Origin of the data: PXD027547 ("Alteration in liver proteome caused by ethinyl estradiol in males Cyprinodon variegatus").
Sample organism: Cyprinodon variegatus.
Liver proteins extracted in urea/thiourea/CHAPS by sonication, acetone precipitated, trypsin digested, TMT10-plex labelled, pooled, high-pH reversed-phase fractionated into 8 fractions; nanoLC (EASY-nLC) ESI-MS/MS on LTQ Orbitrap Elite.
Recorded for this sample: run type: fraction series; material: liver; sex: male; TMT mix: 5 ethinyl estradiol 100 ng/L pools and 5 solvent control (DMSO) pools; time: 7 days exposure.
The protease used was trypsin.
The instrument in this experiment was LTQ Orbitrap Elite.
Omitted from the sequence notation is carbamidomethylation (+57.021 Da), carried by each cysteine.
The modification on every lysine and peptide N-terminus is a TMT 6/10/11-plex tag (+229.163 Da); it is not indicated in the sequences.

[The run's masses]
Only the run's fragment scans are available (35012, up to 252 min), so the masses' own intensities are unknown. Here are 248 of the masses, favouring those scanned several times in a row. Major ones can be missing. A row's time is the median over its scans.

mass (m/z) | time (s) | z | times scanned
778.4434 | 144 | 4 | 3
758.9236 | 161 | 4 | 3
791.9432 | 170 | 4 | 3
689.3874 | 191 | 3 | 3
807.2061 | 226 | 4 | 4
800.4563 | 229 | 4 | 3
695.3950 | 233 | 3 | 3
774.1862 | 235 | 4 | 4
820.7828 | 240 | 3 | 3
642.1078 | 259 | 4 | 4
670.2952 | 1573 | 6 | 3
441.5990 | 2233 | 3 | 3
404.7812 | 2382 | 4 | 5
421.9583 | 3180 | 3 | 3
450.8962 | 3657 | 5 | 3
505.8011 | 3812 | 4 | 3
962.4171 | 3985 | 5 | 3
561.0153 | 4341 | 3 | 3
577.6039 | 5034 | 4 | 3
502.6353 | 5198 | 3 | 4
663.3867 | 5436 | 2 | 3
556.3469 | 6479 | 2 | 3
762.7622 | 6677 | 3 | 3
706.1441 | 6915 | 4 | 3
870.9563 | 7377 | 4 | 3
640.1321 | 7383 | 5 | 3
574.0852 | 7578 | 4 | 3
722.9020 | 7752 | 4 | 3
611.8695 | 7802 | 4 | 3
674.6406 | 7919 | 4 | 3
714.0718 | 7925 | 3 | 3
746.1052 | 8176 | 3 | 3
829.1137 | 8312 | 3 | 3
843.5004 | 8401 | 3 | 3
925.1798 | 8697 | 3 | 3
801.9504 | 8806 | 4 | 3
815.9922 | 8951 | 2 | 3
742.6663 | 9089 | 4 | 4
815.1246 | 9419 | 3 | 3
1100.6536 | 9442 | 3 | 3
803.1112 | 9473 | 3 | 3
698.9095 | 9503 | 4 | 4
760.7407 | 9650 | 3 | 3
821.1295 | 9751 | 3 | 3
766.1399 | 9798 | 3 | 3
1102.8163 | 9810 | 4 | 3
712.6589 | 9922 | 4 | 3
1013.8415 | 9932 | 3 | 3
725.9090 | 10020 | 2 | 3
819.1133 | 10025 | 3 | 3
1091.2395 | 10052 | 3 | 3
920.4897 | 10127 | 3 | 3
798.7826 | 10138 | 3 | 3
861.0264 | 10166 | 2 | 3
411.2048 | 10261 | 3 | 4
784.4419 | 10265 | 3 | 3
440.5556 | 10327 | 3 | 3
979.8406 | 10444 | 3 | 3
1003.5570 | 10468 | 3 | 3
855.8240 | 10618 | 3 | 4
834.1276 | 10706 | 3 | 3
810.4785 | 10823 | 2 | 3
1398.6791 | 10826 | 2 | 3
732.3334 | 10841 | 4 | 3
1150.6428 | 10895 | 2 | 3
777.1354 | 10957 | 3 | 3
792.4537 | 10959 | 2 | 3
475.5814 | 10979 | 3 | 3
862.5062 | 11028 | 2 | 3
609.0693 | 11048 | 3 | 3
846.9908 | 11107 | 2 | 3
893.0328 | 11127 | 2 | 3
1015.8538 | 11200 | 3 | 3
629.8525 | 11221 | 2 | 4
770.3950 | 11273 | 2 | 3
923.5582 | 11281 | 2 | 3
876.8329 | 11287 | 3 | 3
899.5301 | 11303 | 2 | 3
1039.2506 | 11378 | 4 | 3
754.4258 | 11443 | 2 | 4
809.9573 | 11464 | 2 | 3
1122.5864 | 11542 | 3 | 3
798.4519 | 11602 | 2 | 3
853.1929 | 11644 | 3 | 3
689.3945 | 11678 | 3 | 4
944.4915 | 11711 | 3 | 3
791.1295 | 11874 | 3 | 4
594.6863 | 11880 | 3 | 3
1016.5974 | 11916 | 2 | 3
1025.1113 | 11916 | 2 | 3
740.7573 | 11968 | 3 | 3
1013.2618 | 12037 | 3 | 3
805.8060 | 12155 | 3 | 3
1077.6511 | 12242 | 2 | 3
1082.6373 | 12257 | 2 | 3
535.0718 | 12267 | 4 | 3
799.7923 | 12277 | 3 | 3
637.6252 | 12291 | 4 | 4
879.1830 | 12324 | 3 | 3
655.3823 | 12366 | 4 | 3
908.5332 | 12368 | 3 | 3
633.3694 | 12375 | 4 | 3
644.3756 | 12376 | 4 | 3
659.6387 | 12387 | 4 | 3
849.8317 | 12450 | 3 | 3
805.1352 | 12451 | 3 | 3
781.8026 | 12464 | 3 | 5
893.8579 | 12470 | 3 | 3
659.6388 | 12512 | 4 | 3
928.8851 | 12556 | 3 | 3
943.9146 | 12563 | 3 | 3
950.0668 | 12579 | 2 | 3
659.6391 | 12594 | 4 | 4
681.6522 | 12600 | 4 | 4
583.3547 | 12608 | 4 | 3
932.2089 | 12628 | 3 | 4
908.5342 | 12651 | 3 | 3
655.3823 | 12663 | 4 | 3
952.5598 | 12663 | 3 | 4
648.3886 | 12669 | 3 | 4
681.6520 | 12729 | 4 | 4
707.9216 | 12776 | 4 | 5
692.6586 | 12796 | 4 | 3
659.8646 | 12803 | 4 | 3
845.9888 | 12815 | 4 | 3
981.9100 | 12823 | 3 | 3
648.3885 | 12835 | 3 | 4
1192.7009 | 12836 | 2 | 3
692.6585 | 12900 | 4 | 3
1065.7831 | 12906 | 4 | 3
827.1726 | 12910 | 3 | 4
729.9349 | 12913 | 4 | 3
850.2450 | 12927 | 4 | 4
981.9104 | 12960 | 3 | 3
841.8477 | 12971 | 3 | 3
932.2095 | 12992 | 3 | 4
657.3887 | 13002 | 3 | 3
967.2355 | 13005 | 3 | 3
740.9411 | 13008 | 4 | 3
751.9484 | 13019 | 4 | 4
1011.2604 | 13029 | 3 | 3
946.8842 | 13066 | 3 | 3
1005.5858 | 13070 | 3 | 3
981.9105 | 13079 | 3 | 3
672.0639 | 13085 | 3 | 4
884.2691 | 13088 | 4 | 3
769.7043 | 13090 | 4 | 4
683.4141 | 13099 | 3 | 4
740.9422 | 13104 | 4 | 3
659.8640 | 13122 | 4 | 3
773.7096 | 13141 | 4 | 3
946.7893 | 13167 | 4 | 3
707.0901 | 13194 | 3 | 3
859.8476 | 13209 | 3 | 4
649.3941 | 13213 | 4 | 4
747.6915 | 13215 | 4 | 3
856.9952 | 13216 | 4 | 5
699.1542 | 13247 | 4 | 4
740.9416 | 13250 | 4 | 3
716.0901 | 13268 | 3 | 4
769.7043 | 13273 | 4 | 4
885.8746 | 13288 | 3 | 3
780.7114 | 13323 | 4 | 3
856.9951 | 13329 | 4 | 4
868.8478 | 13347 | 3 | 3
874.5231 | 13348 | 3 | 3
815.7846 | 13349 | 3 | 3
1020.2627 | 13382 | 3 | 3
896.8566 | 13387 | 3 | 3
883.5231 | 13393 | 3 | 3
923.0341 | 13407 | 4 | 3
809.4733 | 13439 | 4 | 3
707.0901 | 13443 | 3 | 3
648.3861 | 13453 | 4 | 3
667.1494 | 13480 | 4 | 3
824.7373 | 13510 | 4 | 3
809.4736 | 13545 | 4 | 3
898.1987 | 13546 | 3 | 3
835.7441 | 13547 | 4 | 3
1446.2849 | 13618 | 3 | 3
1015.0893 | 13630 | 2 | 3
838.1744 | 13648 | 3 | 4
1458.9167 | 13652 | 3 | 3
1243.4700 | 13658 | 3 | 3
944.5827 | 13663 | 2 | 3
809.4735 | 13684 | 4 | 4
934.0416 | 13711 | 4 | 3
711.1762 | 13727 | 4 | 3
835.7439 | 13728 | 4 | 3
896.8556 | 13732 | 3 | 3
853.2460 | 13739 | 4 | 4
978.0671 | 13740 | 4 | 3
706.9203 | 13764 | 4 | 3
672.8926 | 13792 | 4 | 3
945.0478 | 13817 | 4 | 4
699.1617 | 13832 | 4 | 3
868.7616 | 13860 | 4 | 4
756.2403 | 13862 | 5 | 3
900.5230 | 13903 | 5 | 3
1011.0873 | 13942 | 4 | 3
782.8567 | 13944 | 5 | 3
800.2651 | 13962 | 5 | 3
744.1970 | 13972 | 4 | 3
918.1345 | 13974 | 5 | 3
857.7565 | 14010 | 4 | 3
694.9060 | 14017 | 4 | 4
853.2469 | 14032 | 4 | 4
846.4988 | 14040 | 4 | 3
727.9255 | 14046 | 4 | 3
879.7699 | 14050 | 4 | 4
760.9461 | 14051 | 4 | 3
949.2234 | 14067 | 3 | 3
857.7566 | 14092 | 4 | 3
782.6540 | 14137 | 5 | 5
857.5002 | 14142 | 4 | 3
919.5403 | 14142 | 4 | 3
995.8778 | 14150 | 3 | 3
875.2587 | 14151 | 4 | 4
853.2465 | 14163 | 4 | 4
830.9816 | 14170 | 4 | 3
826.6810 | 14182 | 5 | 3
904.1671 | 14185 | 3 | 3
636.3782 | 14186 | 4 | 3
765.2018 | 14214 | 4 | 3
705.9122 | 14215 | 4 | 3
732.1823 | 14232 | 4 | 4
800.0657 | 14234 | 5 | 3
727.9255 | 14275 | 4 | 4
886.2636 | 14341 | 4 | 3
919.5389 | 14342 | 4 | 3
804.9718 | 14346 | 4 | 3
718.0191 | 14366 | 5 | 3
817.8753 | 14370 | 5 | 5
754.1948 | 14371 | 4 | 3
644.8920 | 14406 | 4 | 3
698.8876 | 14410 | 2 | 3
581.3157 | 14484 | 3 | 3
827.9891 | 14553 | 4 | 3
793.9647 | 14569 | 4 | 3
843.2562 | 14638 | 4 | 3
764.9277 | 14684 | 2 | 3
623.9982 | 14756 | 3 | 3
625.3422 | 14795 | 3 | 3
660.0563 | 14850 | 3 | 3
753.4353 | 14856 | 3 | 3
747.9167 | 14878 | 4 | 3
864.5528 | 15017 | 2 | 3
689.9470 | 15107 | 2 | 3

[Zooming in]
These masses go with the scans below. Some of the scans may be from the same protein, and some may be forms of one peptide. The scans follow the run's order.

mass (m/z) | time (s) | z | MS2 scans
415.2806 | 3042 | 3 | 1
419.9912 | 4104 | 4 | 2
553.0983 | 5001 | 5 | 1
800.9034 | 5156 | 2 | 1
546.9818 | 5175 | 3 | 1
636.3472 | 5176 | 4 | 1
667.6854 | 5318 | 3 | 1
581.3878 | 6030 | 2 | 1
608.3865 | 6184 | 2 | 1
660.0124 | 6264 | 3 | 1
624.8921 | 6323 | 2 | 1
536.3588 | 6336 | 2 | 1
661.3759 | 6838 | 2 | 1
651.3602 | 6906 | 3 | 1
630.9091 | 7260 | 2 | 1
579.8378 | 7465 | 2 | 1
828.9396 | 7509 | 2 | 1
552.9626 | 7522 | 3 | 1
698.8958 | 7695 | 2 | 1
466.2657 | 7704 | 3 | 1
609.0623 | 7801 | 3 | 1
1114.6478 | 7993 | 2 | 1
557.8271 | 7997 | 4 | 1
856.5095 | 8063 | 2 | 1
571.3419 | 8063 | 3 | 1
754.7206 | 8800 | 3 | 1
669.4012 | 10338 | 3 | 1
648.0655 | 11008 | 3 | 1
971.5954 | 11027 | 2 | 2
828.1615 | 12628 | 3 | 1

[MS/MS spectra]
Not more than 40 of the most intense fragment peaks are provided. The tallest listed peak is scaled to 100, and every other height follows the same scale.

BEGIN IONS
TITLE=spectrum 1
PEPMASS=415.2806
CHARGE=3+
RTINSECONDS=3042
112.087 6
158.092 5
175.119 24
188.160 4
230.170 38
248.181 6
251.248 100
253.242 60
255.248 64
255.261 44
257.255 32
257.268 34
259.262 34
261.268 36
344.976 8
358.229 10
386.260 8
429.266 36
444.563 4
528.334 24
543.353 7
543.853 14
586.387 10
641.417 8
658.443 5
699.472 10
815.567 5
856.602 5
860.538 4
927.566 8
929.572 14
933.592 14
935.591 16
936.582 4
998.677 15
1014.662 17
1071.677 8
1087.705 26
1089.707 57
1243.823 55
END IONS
Proposed sequence: GAAVIKAR
Assignment confidence: 0.99
From: Malate dehydrogenase (A0A3Q2D570)
Fragment annotation: 112.087 imm. R-NH3, 158.092 y1-NH3, 175.119 y1, 230.170 whole tag, 358.229 b2, 429.266 b3, 528.334 b4, 586.387 y3-NH3, 641.417 b5, 699.472 y4-NH3, 815.567 y5, 998.677 b6, 1243.823 p

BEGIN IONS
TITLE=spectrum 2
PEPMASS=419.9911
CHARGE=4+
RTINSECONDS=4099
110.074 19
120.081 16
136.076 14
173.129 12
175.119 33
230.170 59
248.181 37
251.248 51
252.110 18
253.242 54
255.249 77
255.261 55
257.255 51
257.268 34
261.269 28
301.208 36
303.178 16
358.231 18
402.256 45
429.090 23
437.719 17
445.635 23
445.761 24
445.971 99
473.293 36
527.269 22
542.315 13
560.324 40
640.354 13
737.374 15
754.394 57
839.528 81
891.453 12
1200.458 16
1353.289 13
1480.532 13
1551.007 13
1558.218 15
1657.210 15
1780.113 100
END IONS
Proposed sequence: ATASILHNLSHQR
Assignment confidence: 0.99
From: Junction plakoglobin a (A0A3Q2EG32)
Fragment annotation: 175.119 y1, 230.170 whole tag, 301.208 b1, 303.178 y2, 402.256 b2, 437.719 y7-NH3(2+), 473.293 b3, 527.269 y4, 542.315 b4-H2O, 560.324 b4, 640.354 y5, 737.374 y6-NH3, 754.394 y6, 891.453 y7

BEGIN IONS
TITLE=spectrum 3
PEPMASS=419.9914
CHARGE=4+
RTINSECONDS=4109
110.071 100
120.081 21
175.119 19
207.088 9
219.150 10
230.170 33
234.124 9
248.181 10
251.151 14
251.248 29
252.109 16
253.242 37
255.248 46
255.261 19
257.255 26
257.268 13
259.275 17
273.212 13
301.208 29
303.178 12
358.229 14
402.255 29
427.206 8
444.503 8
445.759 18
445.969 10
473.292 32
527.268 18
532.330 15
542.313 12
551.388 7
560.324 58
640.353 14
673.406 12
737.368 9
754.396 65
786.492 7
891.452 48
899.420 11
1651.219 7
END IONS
Same precursor as scan 2 and at about the same time. The peaks in common include that scan's b3, b4, y1, y2, y4, y5, y6 and y7.
Proposed sequence: ATASILHNLSHQR
Assignment confidence: 0.99
From: Junction plakoglobin a (A0A3Q2EG32)
Fragment annotation: 110.071 imm. H, 175.119 y1, 230.170 whole tag, 251.151 internal LH, 252.109 internal HN, 273.212 a1, 301.208 b1, 303.178 y2, 402.255 b2, 473.292 b3, 527.268 y4, 532.330 a4, 542.313 b4-H2O, 560.324 b4, 640.353 y5, 673.406 b5, 737.368 y6-NH3, 754.396 y6, 786.492 b6, 891.452 y7

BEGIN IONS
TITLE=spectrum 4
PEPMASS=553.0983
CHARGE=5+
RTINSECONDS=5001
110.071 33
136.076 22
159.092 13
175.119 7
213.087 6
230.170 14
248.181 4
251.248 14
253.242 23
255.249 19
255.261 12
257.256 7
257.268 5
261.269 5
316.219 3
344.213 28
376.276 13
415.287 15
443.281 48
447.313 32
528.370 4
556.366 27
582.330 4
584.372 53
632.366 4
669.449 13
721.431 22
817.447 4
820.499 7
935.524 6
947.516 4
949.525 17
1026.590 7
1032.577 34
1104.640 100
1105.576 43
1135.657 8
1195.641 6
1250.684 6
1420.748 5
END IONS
Proposed sequence: NVIIWGNHSSTQYPDVHHAK
Assignment confidence: 0.99
From: Malate dehydrogenase (A0A3Q2D570)
Fragment annotation: 110.071 imm. H, 136.076 imm. Y, 159.092 imm. W, 213.087 internal PD, 230.170 whole tag, 316.219 a1, 344.213 b1, 376.276 y1, 415.287 a2, 443.281 b2, 447.313 y2, 528.370 a3, 556.366 b3, 582.330 b8(2+), 584.372 y3, 669.449 b4, 721.431 y4, 820.499 y5, 935.524 y6, 1026.590 b7, 1032.577 y7, 1195.641 y8, 1250.684 b9, 1420.748 b11-H2O

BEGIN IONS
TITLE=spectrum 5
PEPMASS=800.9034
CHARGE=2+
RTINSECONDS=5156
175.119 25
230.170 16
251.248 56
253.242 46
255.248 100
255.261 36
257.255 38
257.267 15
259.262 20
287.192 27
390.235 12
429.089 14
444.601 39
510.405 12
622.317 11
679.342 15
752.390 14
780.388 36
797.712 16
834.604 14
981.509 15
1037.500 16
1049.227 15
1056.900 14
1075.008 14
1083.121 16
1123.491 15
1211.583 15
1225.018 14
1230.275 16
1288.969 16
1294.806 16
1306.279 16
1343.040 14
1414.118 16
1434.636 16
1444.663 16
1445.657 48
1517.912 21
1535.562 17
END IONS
Proposed sequence: GMFGGTISSSGSQR
Assignment confidence: 0.90
From: Acyl-coenzyme A oxidase (A0A3Q2GIA7)
Fragment annotation: 175.119 y1, 230.170 whole tag, 287.192 b1, 390.235 a2, 622.317 b4, 679.342 b5, 752.390 a6, 780.388 b6, 1211.583 b11

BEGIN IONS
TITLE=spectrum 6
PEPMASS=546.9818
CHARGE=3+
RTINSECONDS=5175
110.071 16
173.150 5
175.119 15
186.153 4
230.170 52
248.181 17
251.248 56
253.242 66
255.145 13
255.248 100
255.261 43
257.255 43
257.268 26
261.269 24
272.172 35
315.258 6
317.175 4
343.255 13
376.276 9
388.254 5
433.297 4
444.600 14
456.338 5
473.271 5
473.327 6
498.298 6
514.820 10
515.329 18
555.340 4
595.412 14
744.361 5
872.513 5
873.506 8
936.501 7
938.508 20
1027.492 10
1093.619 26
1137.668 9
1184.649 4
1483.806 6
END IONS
Proposed sequence: ILRPWQNTEPR
Assignment confidence: 0.99
From: Branchpoint-bridging protein (A0A3Q2DL79)
Fragment annotation: 175.119 y1, 230.170 whole tag, 255.145 y2-NH3, 272.172 y2, 315.258 a1, 343.255 b1, 456.338 b2, 595.412 b3-NH3, 744.361 y6, 1027.492 y8, 1137.668 b7

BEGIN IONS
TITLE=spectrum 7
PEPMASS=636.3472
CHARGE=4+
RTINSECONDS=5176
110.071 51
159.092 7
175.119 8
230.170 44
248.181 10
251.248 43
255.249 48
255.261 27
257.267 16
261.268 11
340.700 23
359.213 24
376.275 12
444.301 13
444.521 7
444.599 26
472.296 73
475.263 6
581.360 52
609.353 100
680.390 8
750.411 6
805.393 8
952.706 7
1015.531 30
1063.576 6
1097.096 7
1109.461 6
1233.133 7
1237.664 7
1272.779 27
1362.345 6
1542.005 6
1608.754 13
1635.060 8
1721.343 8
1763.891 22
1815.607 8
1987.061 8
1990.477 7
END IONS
Proposed sequence: EIHAVGCSSKPLGSWTAQR
Assignment confidence: 0.99
From: Acyl-coenzyme A oxidase (A0A3Q2GIA7)
Fragment annotation: 110.071 imm. H, 159.092 imm. W, 175.119 y1, 230.170 whole tag, 340.700 b4(2+), 359.213 b1, 444.301 a2, 472.296 b2, 475.263 y4, 581.360 a3, 609.353 b3, 680.390 b4, 805.393 y7, 1015.531 y9, 1763.891 y14

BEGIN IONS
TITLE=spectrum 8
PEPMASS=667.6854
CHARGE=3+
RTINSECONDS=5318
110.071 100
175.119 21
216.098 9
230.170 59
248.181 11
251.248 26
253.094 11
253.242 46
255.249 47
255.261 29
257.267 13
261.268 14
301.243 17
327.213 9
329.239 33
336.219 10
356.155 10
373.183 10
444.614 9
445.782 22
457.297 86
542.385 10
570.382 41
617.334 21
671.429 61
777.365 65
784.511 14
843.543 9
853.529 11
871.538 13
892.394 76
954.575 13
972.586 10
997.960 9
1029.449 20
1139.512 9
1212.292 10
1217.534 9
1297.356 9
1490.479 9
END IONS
Proposed sequence: VQITLSTHDCGGLSQR
Assignment confidence: 0.99
From: Pterin-4-alpha-carbinolamine dehydratase (A0A3Q2CG52)
Fragment annotation: 110.071 imm. H, 175.119 y1, 216.098 internal SQ, 230.170 whole tag, 253.094 internal HD, 301.243 a1, 329.239 b1, 373.183 y3-NH3, 457.297 b2, 542.385 a3, 570.382 b3, 617.334 y6, 671.429 b4, 777.365 y7, 784.511 b5, 853.529 b6-H2O, 871.538 b6, 892.394 y8, 954.575 b7-H2O, 972.586 b7, 1029.449 y9, 1217.534 y11

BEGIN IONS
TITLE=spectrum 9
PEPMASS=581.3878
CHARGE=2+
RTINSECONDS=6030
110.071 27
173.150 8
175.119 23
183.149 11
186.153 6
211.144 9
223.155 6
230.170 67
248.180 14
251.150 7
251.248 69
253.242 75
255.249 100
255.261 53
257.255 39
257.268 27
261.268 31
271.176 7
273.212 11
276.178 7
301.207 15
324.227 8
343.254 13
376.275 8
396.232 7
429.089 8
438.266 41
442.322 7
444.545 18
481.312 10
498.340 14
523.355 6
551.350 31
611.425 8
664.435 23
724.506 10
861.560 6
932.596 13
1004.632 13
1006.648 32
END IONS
Proposed sequence: AHLLPLLR
Assignment confidence: 0.99
From: Pterin-4-alpha-carbinolamine dehydratase (A0A3Q2CG52)
Fragment annotation: 110.071 imm. H, 175.119 y1, 230.170 whole tag, 271.176 y2-NH3, 273.212 a1, 301.207 b1, 324.227 internal LLP, 438.266 b2, 481.312 y4-NH3, 498.340 y4, 523.355 a3, 551.350 b3, 611.425 y5, 664.435 b4, 724.506 y6, 861.560 y7

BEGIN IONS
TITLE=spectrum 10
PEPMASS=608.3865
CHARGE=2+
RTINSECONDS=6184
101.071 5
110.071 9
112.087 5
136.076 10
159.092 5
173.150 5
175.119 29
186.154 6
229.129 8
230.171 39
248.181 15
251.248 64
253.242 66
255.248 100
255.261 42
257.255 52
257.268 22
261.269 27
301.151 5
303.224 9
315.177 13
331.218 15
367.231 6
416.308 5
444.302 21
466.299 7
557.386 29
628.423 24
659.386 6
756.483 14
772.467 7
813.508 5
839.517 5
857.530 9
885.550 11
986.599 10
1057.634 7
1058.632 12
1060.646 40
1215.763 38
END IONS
Proposed sequence: TLLAQTLAR
Assignment confidence: 0.99
From: ATP-dependent clpX-like chaperone, mitochondrial (A0A3Q2DQP9)
Fragment annotation: 101.071 imm. Q, 112.087 imm. R-NH3, 175.119 y1, 229.129 y2-NH3, 230.171 whole tag, 301.151 internal AQT, 303.224 a1, 331.218 b1, 416.308 a2, 444.302 b2, 557.386 b3, 628.423 b4, 659.386 y6, 756.483 b5, 772.467 y7, 839.517 b6-H2O, 857.530 b6, 885.550 y8, 1215.763 p

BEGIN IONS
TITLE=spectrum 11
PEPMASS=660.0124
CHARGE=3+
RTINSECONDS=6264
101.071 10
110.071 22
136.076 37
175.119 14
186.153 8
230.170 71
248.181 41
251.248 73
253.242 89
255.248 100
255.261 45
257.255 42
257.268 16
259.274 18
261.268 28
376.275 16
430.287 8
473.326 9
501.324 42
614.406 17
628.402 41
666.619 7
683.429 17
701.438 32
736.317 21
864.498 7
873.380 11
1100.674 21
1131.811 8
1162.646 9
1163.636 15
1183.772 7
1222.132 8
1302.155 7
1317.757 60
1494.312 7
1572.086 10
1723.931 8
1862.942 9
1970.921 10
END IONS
Proposed sequence: SLAISYIQHCCLQR
Assignment confidence: 0.99
From: Acyl-coenzyme A oxidase (A0A3Q2GIA7)
Fragment annotation: 101.071 imm. Q, 110.071 imm. H, 136.076 imm. Y, 175.119 y1, 230.170 whole tag, 430.287 b2, 473.326 a3, 501.324 b3, 614.406 b4, 683.429 b5-H2O, 701.438 b5, 736.317 y5, 864.498 b6, 873.380 y6

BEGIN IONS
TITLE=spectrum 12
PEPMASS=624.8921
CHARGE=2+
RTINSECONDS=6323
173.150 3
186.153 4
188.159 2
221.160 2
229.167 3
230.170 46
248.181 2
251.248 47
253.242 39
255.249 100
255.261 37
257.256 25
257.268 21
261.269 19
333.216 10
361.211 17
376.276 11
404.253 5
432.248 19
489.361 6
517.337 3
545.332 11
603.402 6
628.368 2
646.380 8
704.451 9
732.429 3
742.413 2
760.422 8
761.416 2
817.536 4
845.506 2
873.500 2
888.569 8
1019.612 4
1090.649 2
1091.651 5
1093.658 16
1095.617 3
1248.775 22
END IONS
Proposed sequence: MALTNLK
Assignment confidence: 0.99
From: Acyl-coenzyme A oxidase (A0A3Q2GIA7)
Fragment annotation: 230.170 whole tag, 333.216 a1, 361.211 b1, 376.276 y1, 404.253 a2, 432.248 b2, 489.361 y2, 517.337 a3, 545.332 b3, 603.402 y3, 628.368 b4-H2O, 646.380 b4, 704.451 y4, 732.429 a5, 742.413 b5-H2O, 760.422 b5, 817.536 y5, 845.506 a6, 873.500 b6, 888.569 y6, 1248.775 p

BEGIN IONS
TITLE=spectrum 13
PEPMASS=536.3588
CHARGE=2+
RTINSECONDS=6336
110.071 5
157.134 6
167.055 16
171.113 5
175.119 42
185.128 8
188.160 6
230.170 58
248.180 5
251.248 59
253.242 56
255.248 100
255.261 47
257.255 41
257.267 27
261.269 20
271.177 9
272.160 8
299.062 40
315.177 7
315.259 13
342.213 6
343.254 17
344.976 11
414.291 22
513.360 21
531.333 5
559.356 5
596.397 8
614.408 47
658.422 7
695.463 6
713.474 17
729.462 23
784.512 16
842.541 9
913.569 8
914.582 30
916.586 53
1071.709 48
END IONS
Proposed sequence: LAVTVAIR
Assignment confidence: 0.99
From: Acyl-coenzyme A oxidase (A0A3Q2GIA7)
Fragment annotation: 175.119 y1, 230.170 whole tag, 271.177 y2-NH3, 272.160 internal AVT, 315.259 a1, 342.213 y3-NH3, 343.254 b1, 414.291 b2, 513.360 b3, 559.356 y5, 596.397 b4-H2O, 614.408 b4, 658.422 y6, 695.463 b5-H2O, 713.474 b5, 729.462 y7, 784.512 b6, 1071.709 p

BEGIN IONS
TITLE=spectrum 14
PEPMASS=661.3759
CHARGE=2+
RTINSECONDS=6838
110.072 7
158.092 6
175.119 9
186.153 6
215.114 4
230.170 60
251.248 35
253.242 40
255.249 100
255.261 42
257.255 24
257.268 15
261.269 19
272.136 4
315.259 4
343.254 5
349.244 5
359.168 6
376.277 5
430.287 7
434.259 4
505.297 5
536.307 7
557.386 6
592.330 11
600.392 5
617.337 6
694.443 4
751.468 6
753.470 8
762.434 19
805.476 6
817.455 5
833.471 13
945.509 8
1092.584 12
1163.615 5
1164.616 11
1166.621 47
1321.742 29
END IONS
Proposed sequence: FGASLGALSGGR
Assignment confidence: 0.99
From: Acyl-coenzyme A oxidase (A0A3Q2GIA7)
Fragment annotation: 158.092 y1-NH3, 175.119 y1, 215.114 y2-NH3, 230.170 whole tag, 272.136 y3-NH3, 349.244 a1, 359.168 y4-NH3, 434.259 b2, 505.297 b3, 592.330 b4, 617.337 y7, 762.434 b6, 805.476 a7, 817.455 y9, 833.471 b7, 945.509 y11, 1321.742 p

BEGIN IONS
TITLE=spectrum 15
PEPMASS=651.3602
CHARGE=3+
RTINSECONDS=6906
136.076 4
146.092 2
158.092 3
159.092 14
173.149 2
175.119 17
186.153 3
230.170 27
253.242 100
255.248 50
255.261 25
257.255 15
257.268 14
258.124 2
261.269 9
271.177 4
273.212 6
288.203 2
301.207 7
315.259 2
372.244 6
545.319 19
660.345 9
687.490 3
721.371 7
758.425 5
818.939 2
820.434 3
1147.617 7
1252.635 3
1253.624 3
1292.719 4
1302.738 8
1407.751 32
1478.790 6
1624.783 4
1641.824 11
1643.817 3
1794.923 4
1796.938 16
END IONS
Proposed sequence: AAYDAVKDDAWLR
Assignment confidence: 0.99
From: Malate dehydrogenase (A0A3Q2D570)
Fragment annotation: 136.076 imm. Y, 158.092 y1-NH3, 159.092 imm. W, 175.119 y1, 230.170 whole tag, 271.177 y2-NH3, 273.212 a1, 288.203 y2, 301.207 b1, 372.244 b2, 545.319 y4, 660.345 y5, 721.371 b5, 820.434 b6, 1292.719 b8, 1302.738 y9, 1407.751 b9, 1478.790 b10

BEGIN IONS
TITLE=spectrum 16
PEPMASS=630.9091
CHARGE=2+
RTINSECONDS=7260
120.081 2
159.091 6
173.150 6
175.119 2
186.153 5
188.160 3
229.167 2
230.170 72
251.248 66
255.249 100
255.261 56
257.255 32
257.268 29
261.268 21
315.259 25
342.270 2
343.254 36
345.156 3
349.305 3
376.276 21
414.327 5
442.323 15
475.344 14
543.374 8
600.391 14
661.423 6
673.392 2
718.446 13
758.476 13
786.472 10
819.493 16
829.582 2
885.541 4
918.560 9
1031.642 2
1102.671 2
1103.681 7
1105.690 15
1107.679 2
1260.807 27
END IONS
Proposed sequence: LVTGWVK
Assignment confidence: 0.90
Fragment annotation: 159.091 imm. W, 230.170 whole tag, 315.259 a1, 343.254 b1, 345.156 internal TGW, 376.276 y1, 414.327 a2, 442.323 b2, 475.344 y2, 543.374 b3, 600.391 b4, 661.423 y3, 718.446 y4, 758.476 a5, 786.472 b5, 819.493 y5, 885.541 b6, 918.560 y6, 1260.807 p

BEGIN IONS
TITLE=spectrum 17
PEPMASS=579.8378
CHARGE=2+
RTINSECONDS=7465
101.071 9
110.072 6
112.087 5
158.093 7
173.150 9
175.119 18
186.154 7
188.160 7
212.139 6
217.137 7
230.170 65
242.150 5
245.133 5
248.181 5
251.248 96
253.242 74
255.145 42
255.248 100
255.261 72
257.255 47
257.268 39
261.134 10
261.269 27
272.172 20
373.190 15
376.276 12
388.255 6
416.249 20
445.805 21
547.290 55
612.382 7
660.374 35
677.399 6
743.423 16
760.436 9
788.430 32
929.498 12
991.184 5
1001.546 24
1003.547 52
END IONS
Proposed sequence: WMIQVPR
Assignment confidence: 0.99
From: AMP deaminase (A0A3Q2EIC3)
Fragment annotation: 101.071 imm. Q, 112.087 imm. R-NH3, 158.093 y1-NH3, 175.119 y1, 230.170 whole tag, 255.145 y2-NH3, 272.172 y2, 373.190 internal MIQ, 388.255 a1, 416.249 b1, 547.290 b2, 612.382 y5, 660.374 b3, 743.423 y6, 760.436 a4, 788.430 b4

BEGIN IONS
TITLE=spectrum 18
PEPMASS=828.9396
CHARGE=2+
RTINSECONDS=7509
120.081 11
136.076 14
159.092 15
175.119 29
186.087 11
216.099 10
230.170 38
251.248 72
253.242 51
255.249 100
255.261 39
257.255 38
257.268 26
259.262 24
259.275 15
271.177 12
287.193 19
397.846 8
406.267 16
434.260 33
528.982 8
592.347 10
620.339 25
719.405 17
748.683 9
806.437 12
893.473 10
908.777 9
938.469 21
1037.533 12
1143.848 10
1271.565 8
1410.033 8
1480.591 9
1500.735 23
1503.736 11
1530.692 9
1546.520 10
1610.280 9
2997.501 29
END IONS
Proposed sequence: GFWVSSQYGQLR
Assignment confidence: 0.99
From: 5',3'-nucleotidase, mitochondrial (A0A3Q2E6W4)
Fragment annotation: 120.081 imm. F, 136.076 imm. Y, 159.092 imm. W, 175.119 y1, 230.170 whole tag, 271.177 y2-NH3, 287.193 b1, 406.267 a2, 434.260 b2, 592.347 a3, 620.339 b3, 719.405 b4, 806.437 b5, 893.473 b6, 938.469 y8, 1037.533 y9

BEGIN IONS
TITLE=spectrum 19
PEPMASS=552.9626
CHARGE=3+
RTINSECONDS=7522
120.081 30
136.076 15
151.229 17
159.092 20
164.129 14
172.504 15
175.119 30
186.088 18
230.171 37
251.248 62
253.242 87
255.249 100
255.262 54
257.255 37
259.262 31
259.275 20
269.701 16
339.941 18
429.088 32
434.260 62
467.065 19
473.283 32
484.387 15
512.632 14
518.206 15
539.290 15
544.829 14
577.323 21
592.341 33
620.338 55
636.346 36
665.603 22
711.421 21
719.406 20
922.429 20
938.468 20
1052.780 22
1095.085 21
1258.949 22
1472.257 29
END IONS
The same neutral mass as scan 18, at another charge and at about the same time. Shared peaks include scan 18's b2, b3, b4, y1 and y8.
Proposed sequence: GFWVSSQYGQLR
Assignment confidence: 0.99
From: 5',3'-nucleotidase, mitochondrial (A0A3Q2E6W4)
Fragment annotation: 120.081 imm. F, 136.076 imm. Y, 159.092 imm. W, 175.119 y1, 230.171 whole tag, 434.260 b2, 473.283 y4, 592.341 a3, 620.338 b3, 636.346 y5, 719.406 b4, 938.468 y8

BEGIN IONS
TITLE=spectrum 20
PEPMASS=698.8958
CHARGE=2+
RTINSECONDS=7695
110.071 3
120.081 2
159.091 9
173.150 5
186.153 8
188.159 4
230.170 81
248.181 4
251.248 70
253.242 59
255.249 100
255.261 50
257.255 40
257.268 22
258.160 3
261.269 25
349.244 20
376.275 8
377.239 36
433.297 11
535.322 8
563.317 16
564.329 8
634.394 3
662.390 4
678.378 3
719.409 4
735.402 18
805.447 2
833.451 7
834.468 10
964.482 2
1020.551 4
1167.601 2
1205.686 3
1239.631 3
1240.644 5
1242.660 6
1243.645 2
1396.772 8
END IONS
Proposed sequence: FWVGNMGK
Assignment confidence: 0.99
From: Acyl-coenzyme A oxidase (A0A3Q2GIA7)
Fragment annotation: 120.081 imm. F, 159.091 imm. W, 230.170 whole tag, 349.244 a1, 376.275 y1, 377.239 b1, 433.297 y2, 535.322 a2, 563.317 b2, 634.394 a3, 662.390 b3, 678.378 y4, 719.409 b4, 735.402 y5, 833.451 b5, 834.468 y6, 964.482 b6, 1020.551 y7, 1396.772 p

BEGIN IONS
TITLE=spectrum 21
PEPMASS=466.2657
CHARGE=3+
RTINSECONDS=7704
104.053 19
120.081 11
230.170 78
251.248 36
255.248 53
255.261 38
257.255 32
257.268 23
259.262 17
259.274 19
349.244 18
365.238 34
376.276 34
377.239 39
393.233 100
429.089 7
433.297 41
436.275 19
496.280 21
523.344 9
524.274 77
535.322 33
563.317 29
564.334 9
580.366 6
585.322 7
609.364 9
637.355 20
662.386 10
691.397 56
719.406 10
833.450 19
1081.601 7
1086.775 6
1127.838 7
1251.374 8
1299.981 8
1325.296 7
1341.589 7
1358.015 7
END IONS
Same neutral mass as scan 20, at another charge and at about the same time. The peaks in common include that scan's b1, b2, b3, b4, b5, y1 and y2.
Proposed sequence: FWVGNMGK
Assignment confidence: 0.99
From: Acyl-coenzyme A oxidase (A0A3Q2GIA7)
Fragment annotation: 104.053 imm. M, 120.081 imm. F, 230.170 whole tag, 349.244 a1, 376.276 y1, 377.239 b1, 433.297 y2, 535.322 a2, 563.317 b2, 564.334 y3, 662.386 b3, 719.406 b4, 833.450 b5

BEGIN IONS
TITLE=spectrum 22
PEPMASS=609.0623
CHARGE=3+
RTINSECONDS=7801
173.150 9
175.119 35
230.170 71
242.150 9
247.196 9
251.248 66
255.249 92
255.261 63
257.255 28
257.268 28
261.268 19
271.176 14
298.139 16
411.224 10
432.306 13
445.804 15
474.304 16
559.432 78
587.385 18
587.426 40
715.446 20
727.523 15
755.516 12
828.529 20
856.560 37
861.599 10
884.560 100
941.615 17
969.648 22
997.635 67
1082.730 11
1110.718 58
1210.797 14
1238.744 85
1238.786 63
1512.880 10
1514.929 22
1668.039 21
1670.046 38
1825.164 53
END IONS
Proposed sequence: KPAELLQLSVLR
Assignment confidence: 0.99
From: Acyl-coenzyme A oxidase (A0A3Q2GIA7)
Fragment annotation: 175.119 y1, 230.170 whole tag, 242.150 internal LQ, 271.176 y2-NH3, 298.139 internal PAE, 411.224 internal PAEL, 474.304 y4, 559.432 a1, 587.385 y5, 587.426 b1, 715.446 y6, 727.523 a3, 755.516 b3, 828.529 y7, 856.560 a4, 884.560 b4, 941.615 y8, 969.648 a5, 997.635 b5, 1082.730 a6, 1110.718 b6, 1210.797 a7, 1238.744 y11, 1238.786 b7, 1825.164 p

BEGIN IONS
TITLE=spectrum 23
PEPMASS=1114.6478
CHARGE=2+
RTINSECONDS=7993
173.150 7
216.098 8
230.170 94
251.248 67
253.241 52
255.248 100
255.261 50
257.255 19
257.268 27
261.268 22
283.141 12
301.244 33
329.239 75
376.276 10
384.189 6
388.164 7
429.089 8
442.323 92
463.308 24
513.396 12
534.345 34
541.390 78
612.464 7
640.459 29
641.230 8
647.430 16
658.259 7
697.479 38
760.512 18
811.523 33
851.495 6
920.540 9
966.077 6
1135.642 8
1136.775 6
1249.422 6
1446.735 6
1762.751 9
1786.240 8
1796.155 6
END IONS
Proposed sequence: VLVVGNPANTNCLIASK
Assignment confidence: 0.99
From: Malate dehydrogenase (A0A3Q2D570)
Fragment annotation: 216.098 internal NT, 230.170 whole tag, 283.141 internal NPA, 301.244 a1, 329.239 b1, 376.276 y1, 384.189 internal PANT, 388.164 internal NCL, 442.323 b2, 463.308 y2, 513.396 a3, 534.345 y3, 541.390 b3, 612.464 a4, 640.459 b4, 647.430 y4, 658.259 internal PANTNC, 697.479 b5, 760.512 y5, 811.523 b6, 920.540 y6, 1135.642 y8

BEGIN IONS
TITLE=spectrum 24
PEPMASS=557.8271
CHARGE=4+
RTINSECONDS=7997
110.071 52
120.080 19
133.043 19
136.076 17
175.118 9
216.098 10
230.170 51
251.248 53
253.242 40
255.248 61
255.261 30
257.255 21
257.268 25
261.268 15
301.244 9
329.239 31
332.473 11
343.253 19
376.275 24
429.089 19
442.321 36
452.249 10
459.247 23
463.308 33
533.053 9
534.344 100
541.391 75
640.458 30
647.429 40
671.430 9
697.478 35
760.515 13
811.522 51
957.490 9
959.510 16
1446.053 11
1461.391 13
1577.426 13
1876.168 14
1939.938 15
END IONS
Same neutral mass as scan 23, in a different charge state and at about the same time. Shared peaks include scan 23's b4, b5, b6, y1, y2, y3, y4 and y5.
Proposed sequence: VLVVGNPANTNCLIASK
Assignment confidence: 0.99
From: Malate dehydrogenase (A0A3Q2D570)
Fragment annotation: 133.043 imm. C(cam), 216.098 internal NT, 230.170 whole tag, 301.244 a1, 329.239 b1, 376.275 y1, 442.321 b2, 463.308 y2, 534.344 y3, 541.391 b3, 640.458 b4, 647.429 y4, 697.478 b5, 760.515 y5, 811.522 b6

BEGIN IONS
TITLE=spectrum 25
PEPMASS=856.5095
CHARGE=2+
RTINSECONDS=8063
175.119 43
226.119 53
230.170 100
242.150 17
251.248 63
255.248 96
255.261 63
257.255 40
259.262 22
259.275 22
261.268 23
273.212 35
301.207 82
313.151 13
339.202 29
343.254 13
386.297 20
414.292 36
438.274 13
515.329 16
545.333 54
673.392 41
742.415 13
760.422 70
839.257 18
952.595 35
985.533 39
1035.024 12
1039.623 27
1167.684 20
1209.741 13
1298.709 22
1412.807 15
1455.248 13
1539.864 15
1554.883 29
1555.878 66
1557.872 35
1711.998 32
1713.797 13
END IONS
Proposed sequence: ALMQSPQIVAAVVR
Assignment confidence: 0.99
From: Junction plakoglobin a (A0A3Q2EG32)
Fragment annotation: 175.119 y1, 226.119 internal PQ, 230.170 whole tag, 242.150 internal QI, 273.212 a1, 301.207 b1, 313.151 internal QSP, 339.202 internal PQI, 386.297 a2, 414.292 b2, 438.274 internal PQIV, 515.329 y5, 545.333 b3, 673.392 b4, 742.415 b5-H2O, 760.422 b5, 952.595 y9, 985.533 b7, 1039.623 y10, 1167.684 y11, 1711.998 p

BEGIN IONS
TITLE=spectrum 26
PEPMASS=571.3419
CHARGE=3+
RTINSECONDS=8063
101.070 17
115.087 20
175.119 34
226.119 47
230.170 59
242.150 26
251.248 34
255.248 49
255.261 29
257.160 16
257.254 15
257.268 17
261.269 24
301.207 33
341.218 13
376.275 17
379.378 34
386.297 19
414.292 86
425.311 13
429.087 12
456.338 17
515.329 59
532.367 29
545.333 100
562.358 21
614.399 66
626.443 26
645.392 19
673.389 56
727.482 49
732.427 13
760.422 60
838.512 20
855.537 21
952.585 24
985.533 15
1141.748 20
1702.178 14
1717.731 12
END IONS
The same neutral mass as scan 25, at another charge and at about the same time. Shared peaks include scan 25's b2, b3, b4, b5, b7, y1, y5 and y9.
Proposed sequence: ALMQSPQIVAAVVR
Assignment confidence: 0.99
From: Junction plakoglobin a (A0A3Q2EG32)
Fragment annotation: 101.070 imm. Q, 175.119 y1, 226.119 internal PQ, 230.170 whole tag, 242.150 internal QI, 257.160 y2-NH3, 301.207 b1, 341.218 internal QIV, 386.297 a2, 414.292 b2, 515.329 y5, 545.333 b3, 614.399 y6, 645.392 a4, 673.389 b4, 727.482 y7, 732.427 a5, 760.422 b5, 838.512 y8-NH3, 855.537 y8, 952.585 y9, 985.533 b7

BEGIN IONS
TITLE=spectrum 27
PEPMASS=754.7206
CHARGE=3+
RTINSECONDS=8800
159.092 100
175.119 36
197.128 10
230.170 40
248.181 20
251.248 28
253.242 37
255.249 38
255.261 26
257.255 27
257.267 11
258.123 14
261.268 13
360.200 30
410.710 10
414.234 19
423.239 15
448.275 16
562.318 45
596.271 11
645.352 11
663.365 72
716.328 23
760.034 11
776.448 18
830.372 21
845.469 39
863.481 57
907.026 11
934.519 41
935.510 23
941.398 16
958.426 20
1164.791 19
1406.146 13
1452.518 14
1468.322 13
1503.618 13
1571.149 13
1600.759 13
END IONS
Proposed sequence: AFNTLSAWALQNGPSDANR
Assignment confidence: 0.99
From: STEAP family member 4 (A0A3Q2FQP2)
Fragment annotation: 159.092 imm. W, 175.119 y1, 230.170 whole tag, 258.123 internal AW, 360.200 y3, 448.275 b2, 562.318 b3, 645.352 b4-H2O, 663.365 b4, 716.328 y7, 776.448 b5, 830.372 y8, 845.469 b6-H2O, 863.481 b6, 934.519 b7, 941.398 y9-NH3, 958.426 y9

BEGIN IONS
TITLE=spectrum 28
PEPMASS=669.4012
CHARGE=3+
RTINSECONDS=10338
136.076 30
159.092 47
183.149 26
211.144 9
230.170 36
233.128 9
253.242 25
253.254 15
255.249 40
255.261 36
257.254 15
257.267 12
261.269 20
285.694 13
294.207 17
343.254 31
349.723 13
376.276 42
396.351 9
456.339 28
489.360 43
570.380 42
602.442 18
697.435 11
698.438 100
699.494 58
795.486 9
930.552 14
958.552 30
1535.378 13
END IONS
Proposed sequence: LLNQPYYWPIIK
Assignment confidence: 0.99
From: Junction plakoglobin a (A0A3Q2EG32)
Fragment annotation: 136.076 imm. Y, 159.092 imm. W, 183.149 internal PI-CO, 211.144 internal PI, 230.170 whole tag, 343.254 b1, 376.276 y1, 456.339 b2, 489.360 y2, 570.380 b3, 602.442 y3, 698.438 b4, 699.494 y4, 795.486 b5, 958.552 b6

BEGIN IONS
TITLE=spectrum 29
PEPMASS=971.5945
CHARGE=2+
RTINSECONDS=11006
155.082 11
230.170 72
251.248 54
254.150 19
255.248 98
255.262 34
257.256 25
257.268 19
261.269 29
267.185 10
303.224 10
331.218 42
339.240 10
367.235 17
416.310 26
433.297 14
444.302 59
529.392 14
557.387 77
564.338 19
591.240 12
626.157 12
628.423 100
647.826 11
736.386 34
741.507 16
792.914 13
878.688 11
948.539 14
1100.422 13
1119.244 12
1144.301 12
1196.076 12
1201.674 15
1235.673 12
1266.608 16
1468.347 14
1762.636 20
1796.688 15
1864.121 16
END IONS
Proposed sequence: TLLALPGVLVGDMGK
Assignment confidence: 0.99
From: Acyl-coenzyme A oxidase (A0A3Q2GIA7)
Fragment annotation: 155.082 internal PG, 230.170 whole tag, 254.150 internal PGV, 303.224 a1, 331.218 b1, 367.235 internal LPGV, 416.310 a2, 433.297 y2, 444.302 b2, 529.392 a3, 557.387 b3, 564.338 y3, 628.423 b4, 736.386 y5, 741.507 b5, 948.539 y7, 1201.674 y10

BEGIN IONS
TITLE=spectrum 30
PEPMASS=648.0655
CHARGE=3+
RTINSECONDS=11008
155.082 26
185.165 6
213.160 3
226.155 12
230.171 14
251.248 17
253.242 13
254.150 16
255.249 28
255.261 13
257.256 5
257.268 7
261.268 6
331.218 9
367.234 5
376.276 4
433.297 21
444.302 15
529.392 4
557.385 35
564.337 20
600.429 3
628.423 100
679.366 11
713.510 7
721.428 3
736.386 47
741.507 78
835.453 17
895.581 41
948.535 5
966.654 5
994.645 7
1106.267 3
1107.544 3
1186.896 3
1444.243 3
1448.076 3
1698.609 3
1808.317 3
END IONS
The same neutral mass as scan 29, in a different charge state and at about the same time. The peaks in common include that scan's b2, b3, b4, b5, y2, y3, y5 and y7.
Proposed sequence: TLLALPGVLVGDMGK
Assignment confidence: 0.99
From: Acyl-coenzyme A oxidase (A0A3Q2GIA7)
Fragment annotation: 155.082 internal PG, 185.165 internal VL-CO, 213.160 internal VL, 230.171 whole tag, 254.150 internal PGV, 331.218 b1, 367.234 internal LPGV, 376.276 y1, 433.297 y2, 444.302 b2, 529.392 a3, 557.385 b3, 564.337 y3, 600.429 a4, 628.423 b4, 679.366 y4, 713.510 a5, 736.386 y5, 741.507 b5, 835.453 y6, 895.581 b7, 948.535 y7, 966.654 a8, 994.645 b8

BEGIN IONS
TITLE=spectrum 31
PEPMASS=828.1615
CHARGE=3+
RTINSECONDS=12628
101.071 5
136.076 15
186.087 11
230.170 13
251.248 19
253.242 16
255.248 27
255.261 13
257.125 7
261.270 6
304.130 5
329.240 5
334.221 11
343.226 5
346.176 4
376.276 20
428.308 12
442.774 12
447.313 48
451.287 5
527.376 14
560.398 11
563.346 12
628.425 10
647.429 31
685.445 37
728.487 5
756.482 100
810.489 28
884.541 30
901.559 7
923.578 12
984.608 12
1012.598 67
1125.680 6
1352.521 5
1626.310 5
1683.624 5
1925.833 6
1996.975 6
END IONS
Proposed sequence: VVVTGAAGQIAYSLLYSIAK
Assignment confidence: 0.99
From: Malate dehydrogenase (A0A3Q2D570)
Fragment annotation: 101.071 imm. Q, 136.076 imm. Y, 186.087 internal GQ, 230.170 whole tag, 257.125 internal AGQ, 329.240 b1, 376.276 y1, 428.308 b2, 447.313 y2, 527.376 b3, 560.398 y3, 628.425 b4, 647.429 y4, 685.445 b5, 728.487 a6, 756.482 b6, 810.489 y5, 884.541 b8, 923.578 y6, 984.608 a9, 1012.598 b9, 1125.680 b10

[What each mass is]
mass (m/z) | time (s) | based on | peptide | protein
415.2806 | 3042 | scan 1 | GAAVIKAR | Malate dehydrogenase (A0A3Q2D570)
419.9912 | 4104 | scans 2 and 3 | ATASILHNLSHQR | Junction plakoglobin a (A0A3Q2EG32)
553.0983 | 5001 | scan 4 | NVIIWGNHSSTQYPDVHHAK | Malate dehydrogenase (A0A3Q2D570)
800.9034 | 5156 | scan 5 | GMFGGTISSSGSQR | Acyl-coenzyme A oxidase (A0A3Q2GIA7)
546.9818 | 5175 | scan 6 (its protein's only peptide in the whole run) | ILRPWQNTEPR | Branchpoint-bridging protein (A0A3Q2DL79) (rests on one peptide)
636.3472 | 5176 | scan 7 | EIHAVGCSSKPLGSWTAQR | Acyl-coenzyme A oxidase (A0A3Q2GIA7)
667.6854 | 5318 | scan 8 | VQITLSTHDCGGLSQR | Pterin-4-alpha-carbinolamine dehydratase (A0A3Q2CG52)
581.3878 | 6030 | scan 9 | AHLLPLLR | Pterin-4-alpha-carbinolamine dehydratase (A0A3Q2CG52)
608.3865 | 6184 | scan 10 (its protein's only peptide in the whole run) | TLLAQTLAR | ATP-dependent clpX-like chaperone, mitochondrial (A0A3Q2DQP9) (rests on one peptide)
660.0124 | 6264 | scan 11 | SLAISYIQHCCLQR | Acyl-coenzyme A oxidase (A0A3Q2GIA7)
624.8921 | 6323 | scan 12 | MALTNLK | Acyl-coenzyme A oxidase (A0A3Q2GIA7)
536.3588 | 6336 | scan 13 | LAVTVAIR | Acyl-coenzyme A oxidase (A0A3Q2GIA7)
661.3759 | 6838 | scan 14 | FGASLGALSGGR | Acyl-coenzyme A oxidase (A0A3Q2GIA7)
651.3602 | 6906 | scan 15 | AAYDAVKDDAWLR | Malate dehydrogenase (A0A3Q2D570)
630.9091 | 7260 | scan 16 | LVTGWVK | -
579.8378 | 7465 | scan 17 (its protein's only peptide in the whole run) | WMIQVPR | AMP deaminase (A0A3Q2EIC3) (rests on one peptide)
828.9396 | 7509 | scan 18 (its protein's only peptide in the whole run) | GFWVSSQYGQLR | 5',3'-nucleotidase, mitochondrial (A0A3Q2E6W4) (rests on one peptide)
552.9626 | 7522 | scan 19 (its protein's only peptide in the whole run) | GFWVSSQYGQLR | 5',3'-nucleotidase, mitochondrial (A0A3Q2E6W4) (rests on one peptide)
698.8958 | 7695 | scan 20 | FWVGNMGK | Acyl-coenzyme A oxidase (A0A3Q2GIA7)
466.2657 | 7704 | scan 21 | FWVGNMGK | Acyl-coenzyme A oxidase (A0A3Q2GIA7)
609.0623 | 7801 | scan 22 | KPAELLQLSVLR | Acyl-coenzyme A oxidase (A0A3Q2GIA7)
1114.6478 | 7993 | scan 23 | VLVVGNPANTNCLIASK | Malate dehydrogenase (A0A3Q2D570)
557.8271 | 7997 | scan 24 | VLVVGNPANTNCLIASK | Malate dehydrogenase (A0A3Q2D570)
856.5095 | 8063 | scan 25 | ALMQSPQIVAAVVR | Junction plakoglobin a (A0A3Q2EG32)
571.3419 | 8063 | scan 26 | ALMQSPQIVAAVVR | Junction plakoglobin a (A0A3Q2EG32)
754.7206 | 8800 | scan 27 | AFNTLSAWALQNGPSDANR | STEAP family member 4 (A0A3Q2FQP2)
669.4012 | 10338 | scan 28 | LLNQPYYWPIIK | Junction plakoglobin a (A0A3Q2EG32)
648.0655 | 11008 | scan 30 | TLLALPGVLVGDMGK | Acyl-coenzyme A oxidase (A0A3Q2GIA7)
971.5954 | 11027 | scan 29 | TLLALPGVLVGDMGK | Acyl-coenzyme A oxidase (A0A3Q2GIA7)
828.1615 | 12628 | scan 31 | VVVTGAAGQIAYSLLYSIAK | Malate dehydrogenase (A0A3Q2D570)

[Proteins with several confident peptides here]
- Scans 1, 4, 15, 23, 24 and 31: 5 peptides of Malate dehydrogenase (A0A3Q2D570). These scans cover residues 24-43, 143-159, 197-216, 225-237 and 248-255 of its 350 residues.
- Scans 2, 3, 25, 26 and 28: 3 peptides of Junction plakoglobin a (A0A3Q2EG32). These scans cover residues 167-180, 193-205 and 477-488 of its 724 residues.
- Scans 5, 7, 11, 12, 13, 14, 20, 21, 22, 29 and 30: 9 peptides of Acyl-coenzyme A oxidase (A0A3Q2GIA7). These scans cover residues 88-101, 157-164, 197-211, 259-270, 276-290, 361-379, 519-532 and 579-590 of its 643 residues.
- Scans 8 and 9: 2 peptides of Pterin-4-alpha-carbinolamine dehydratase (A0A3Q2CG52). These scans cover residues 14-21 and 73-88 of its 102 residues.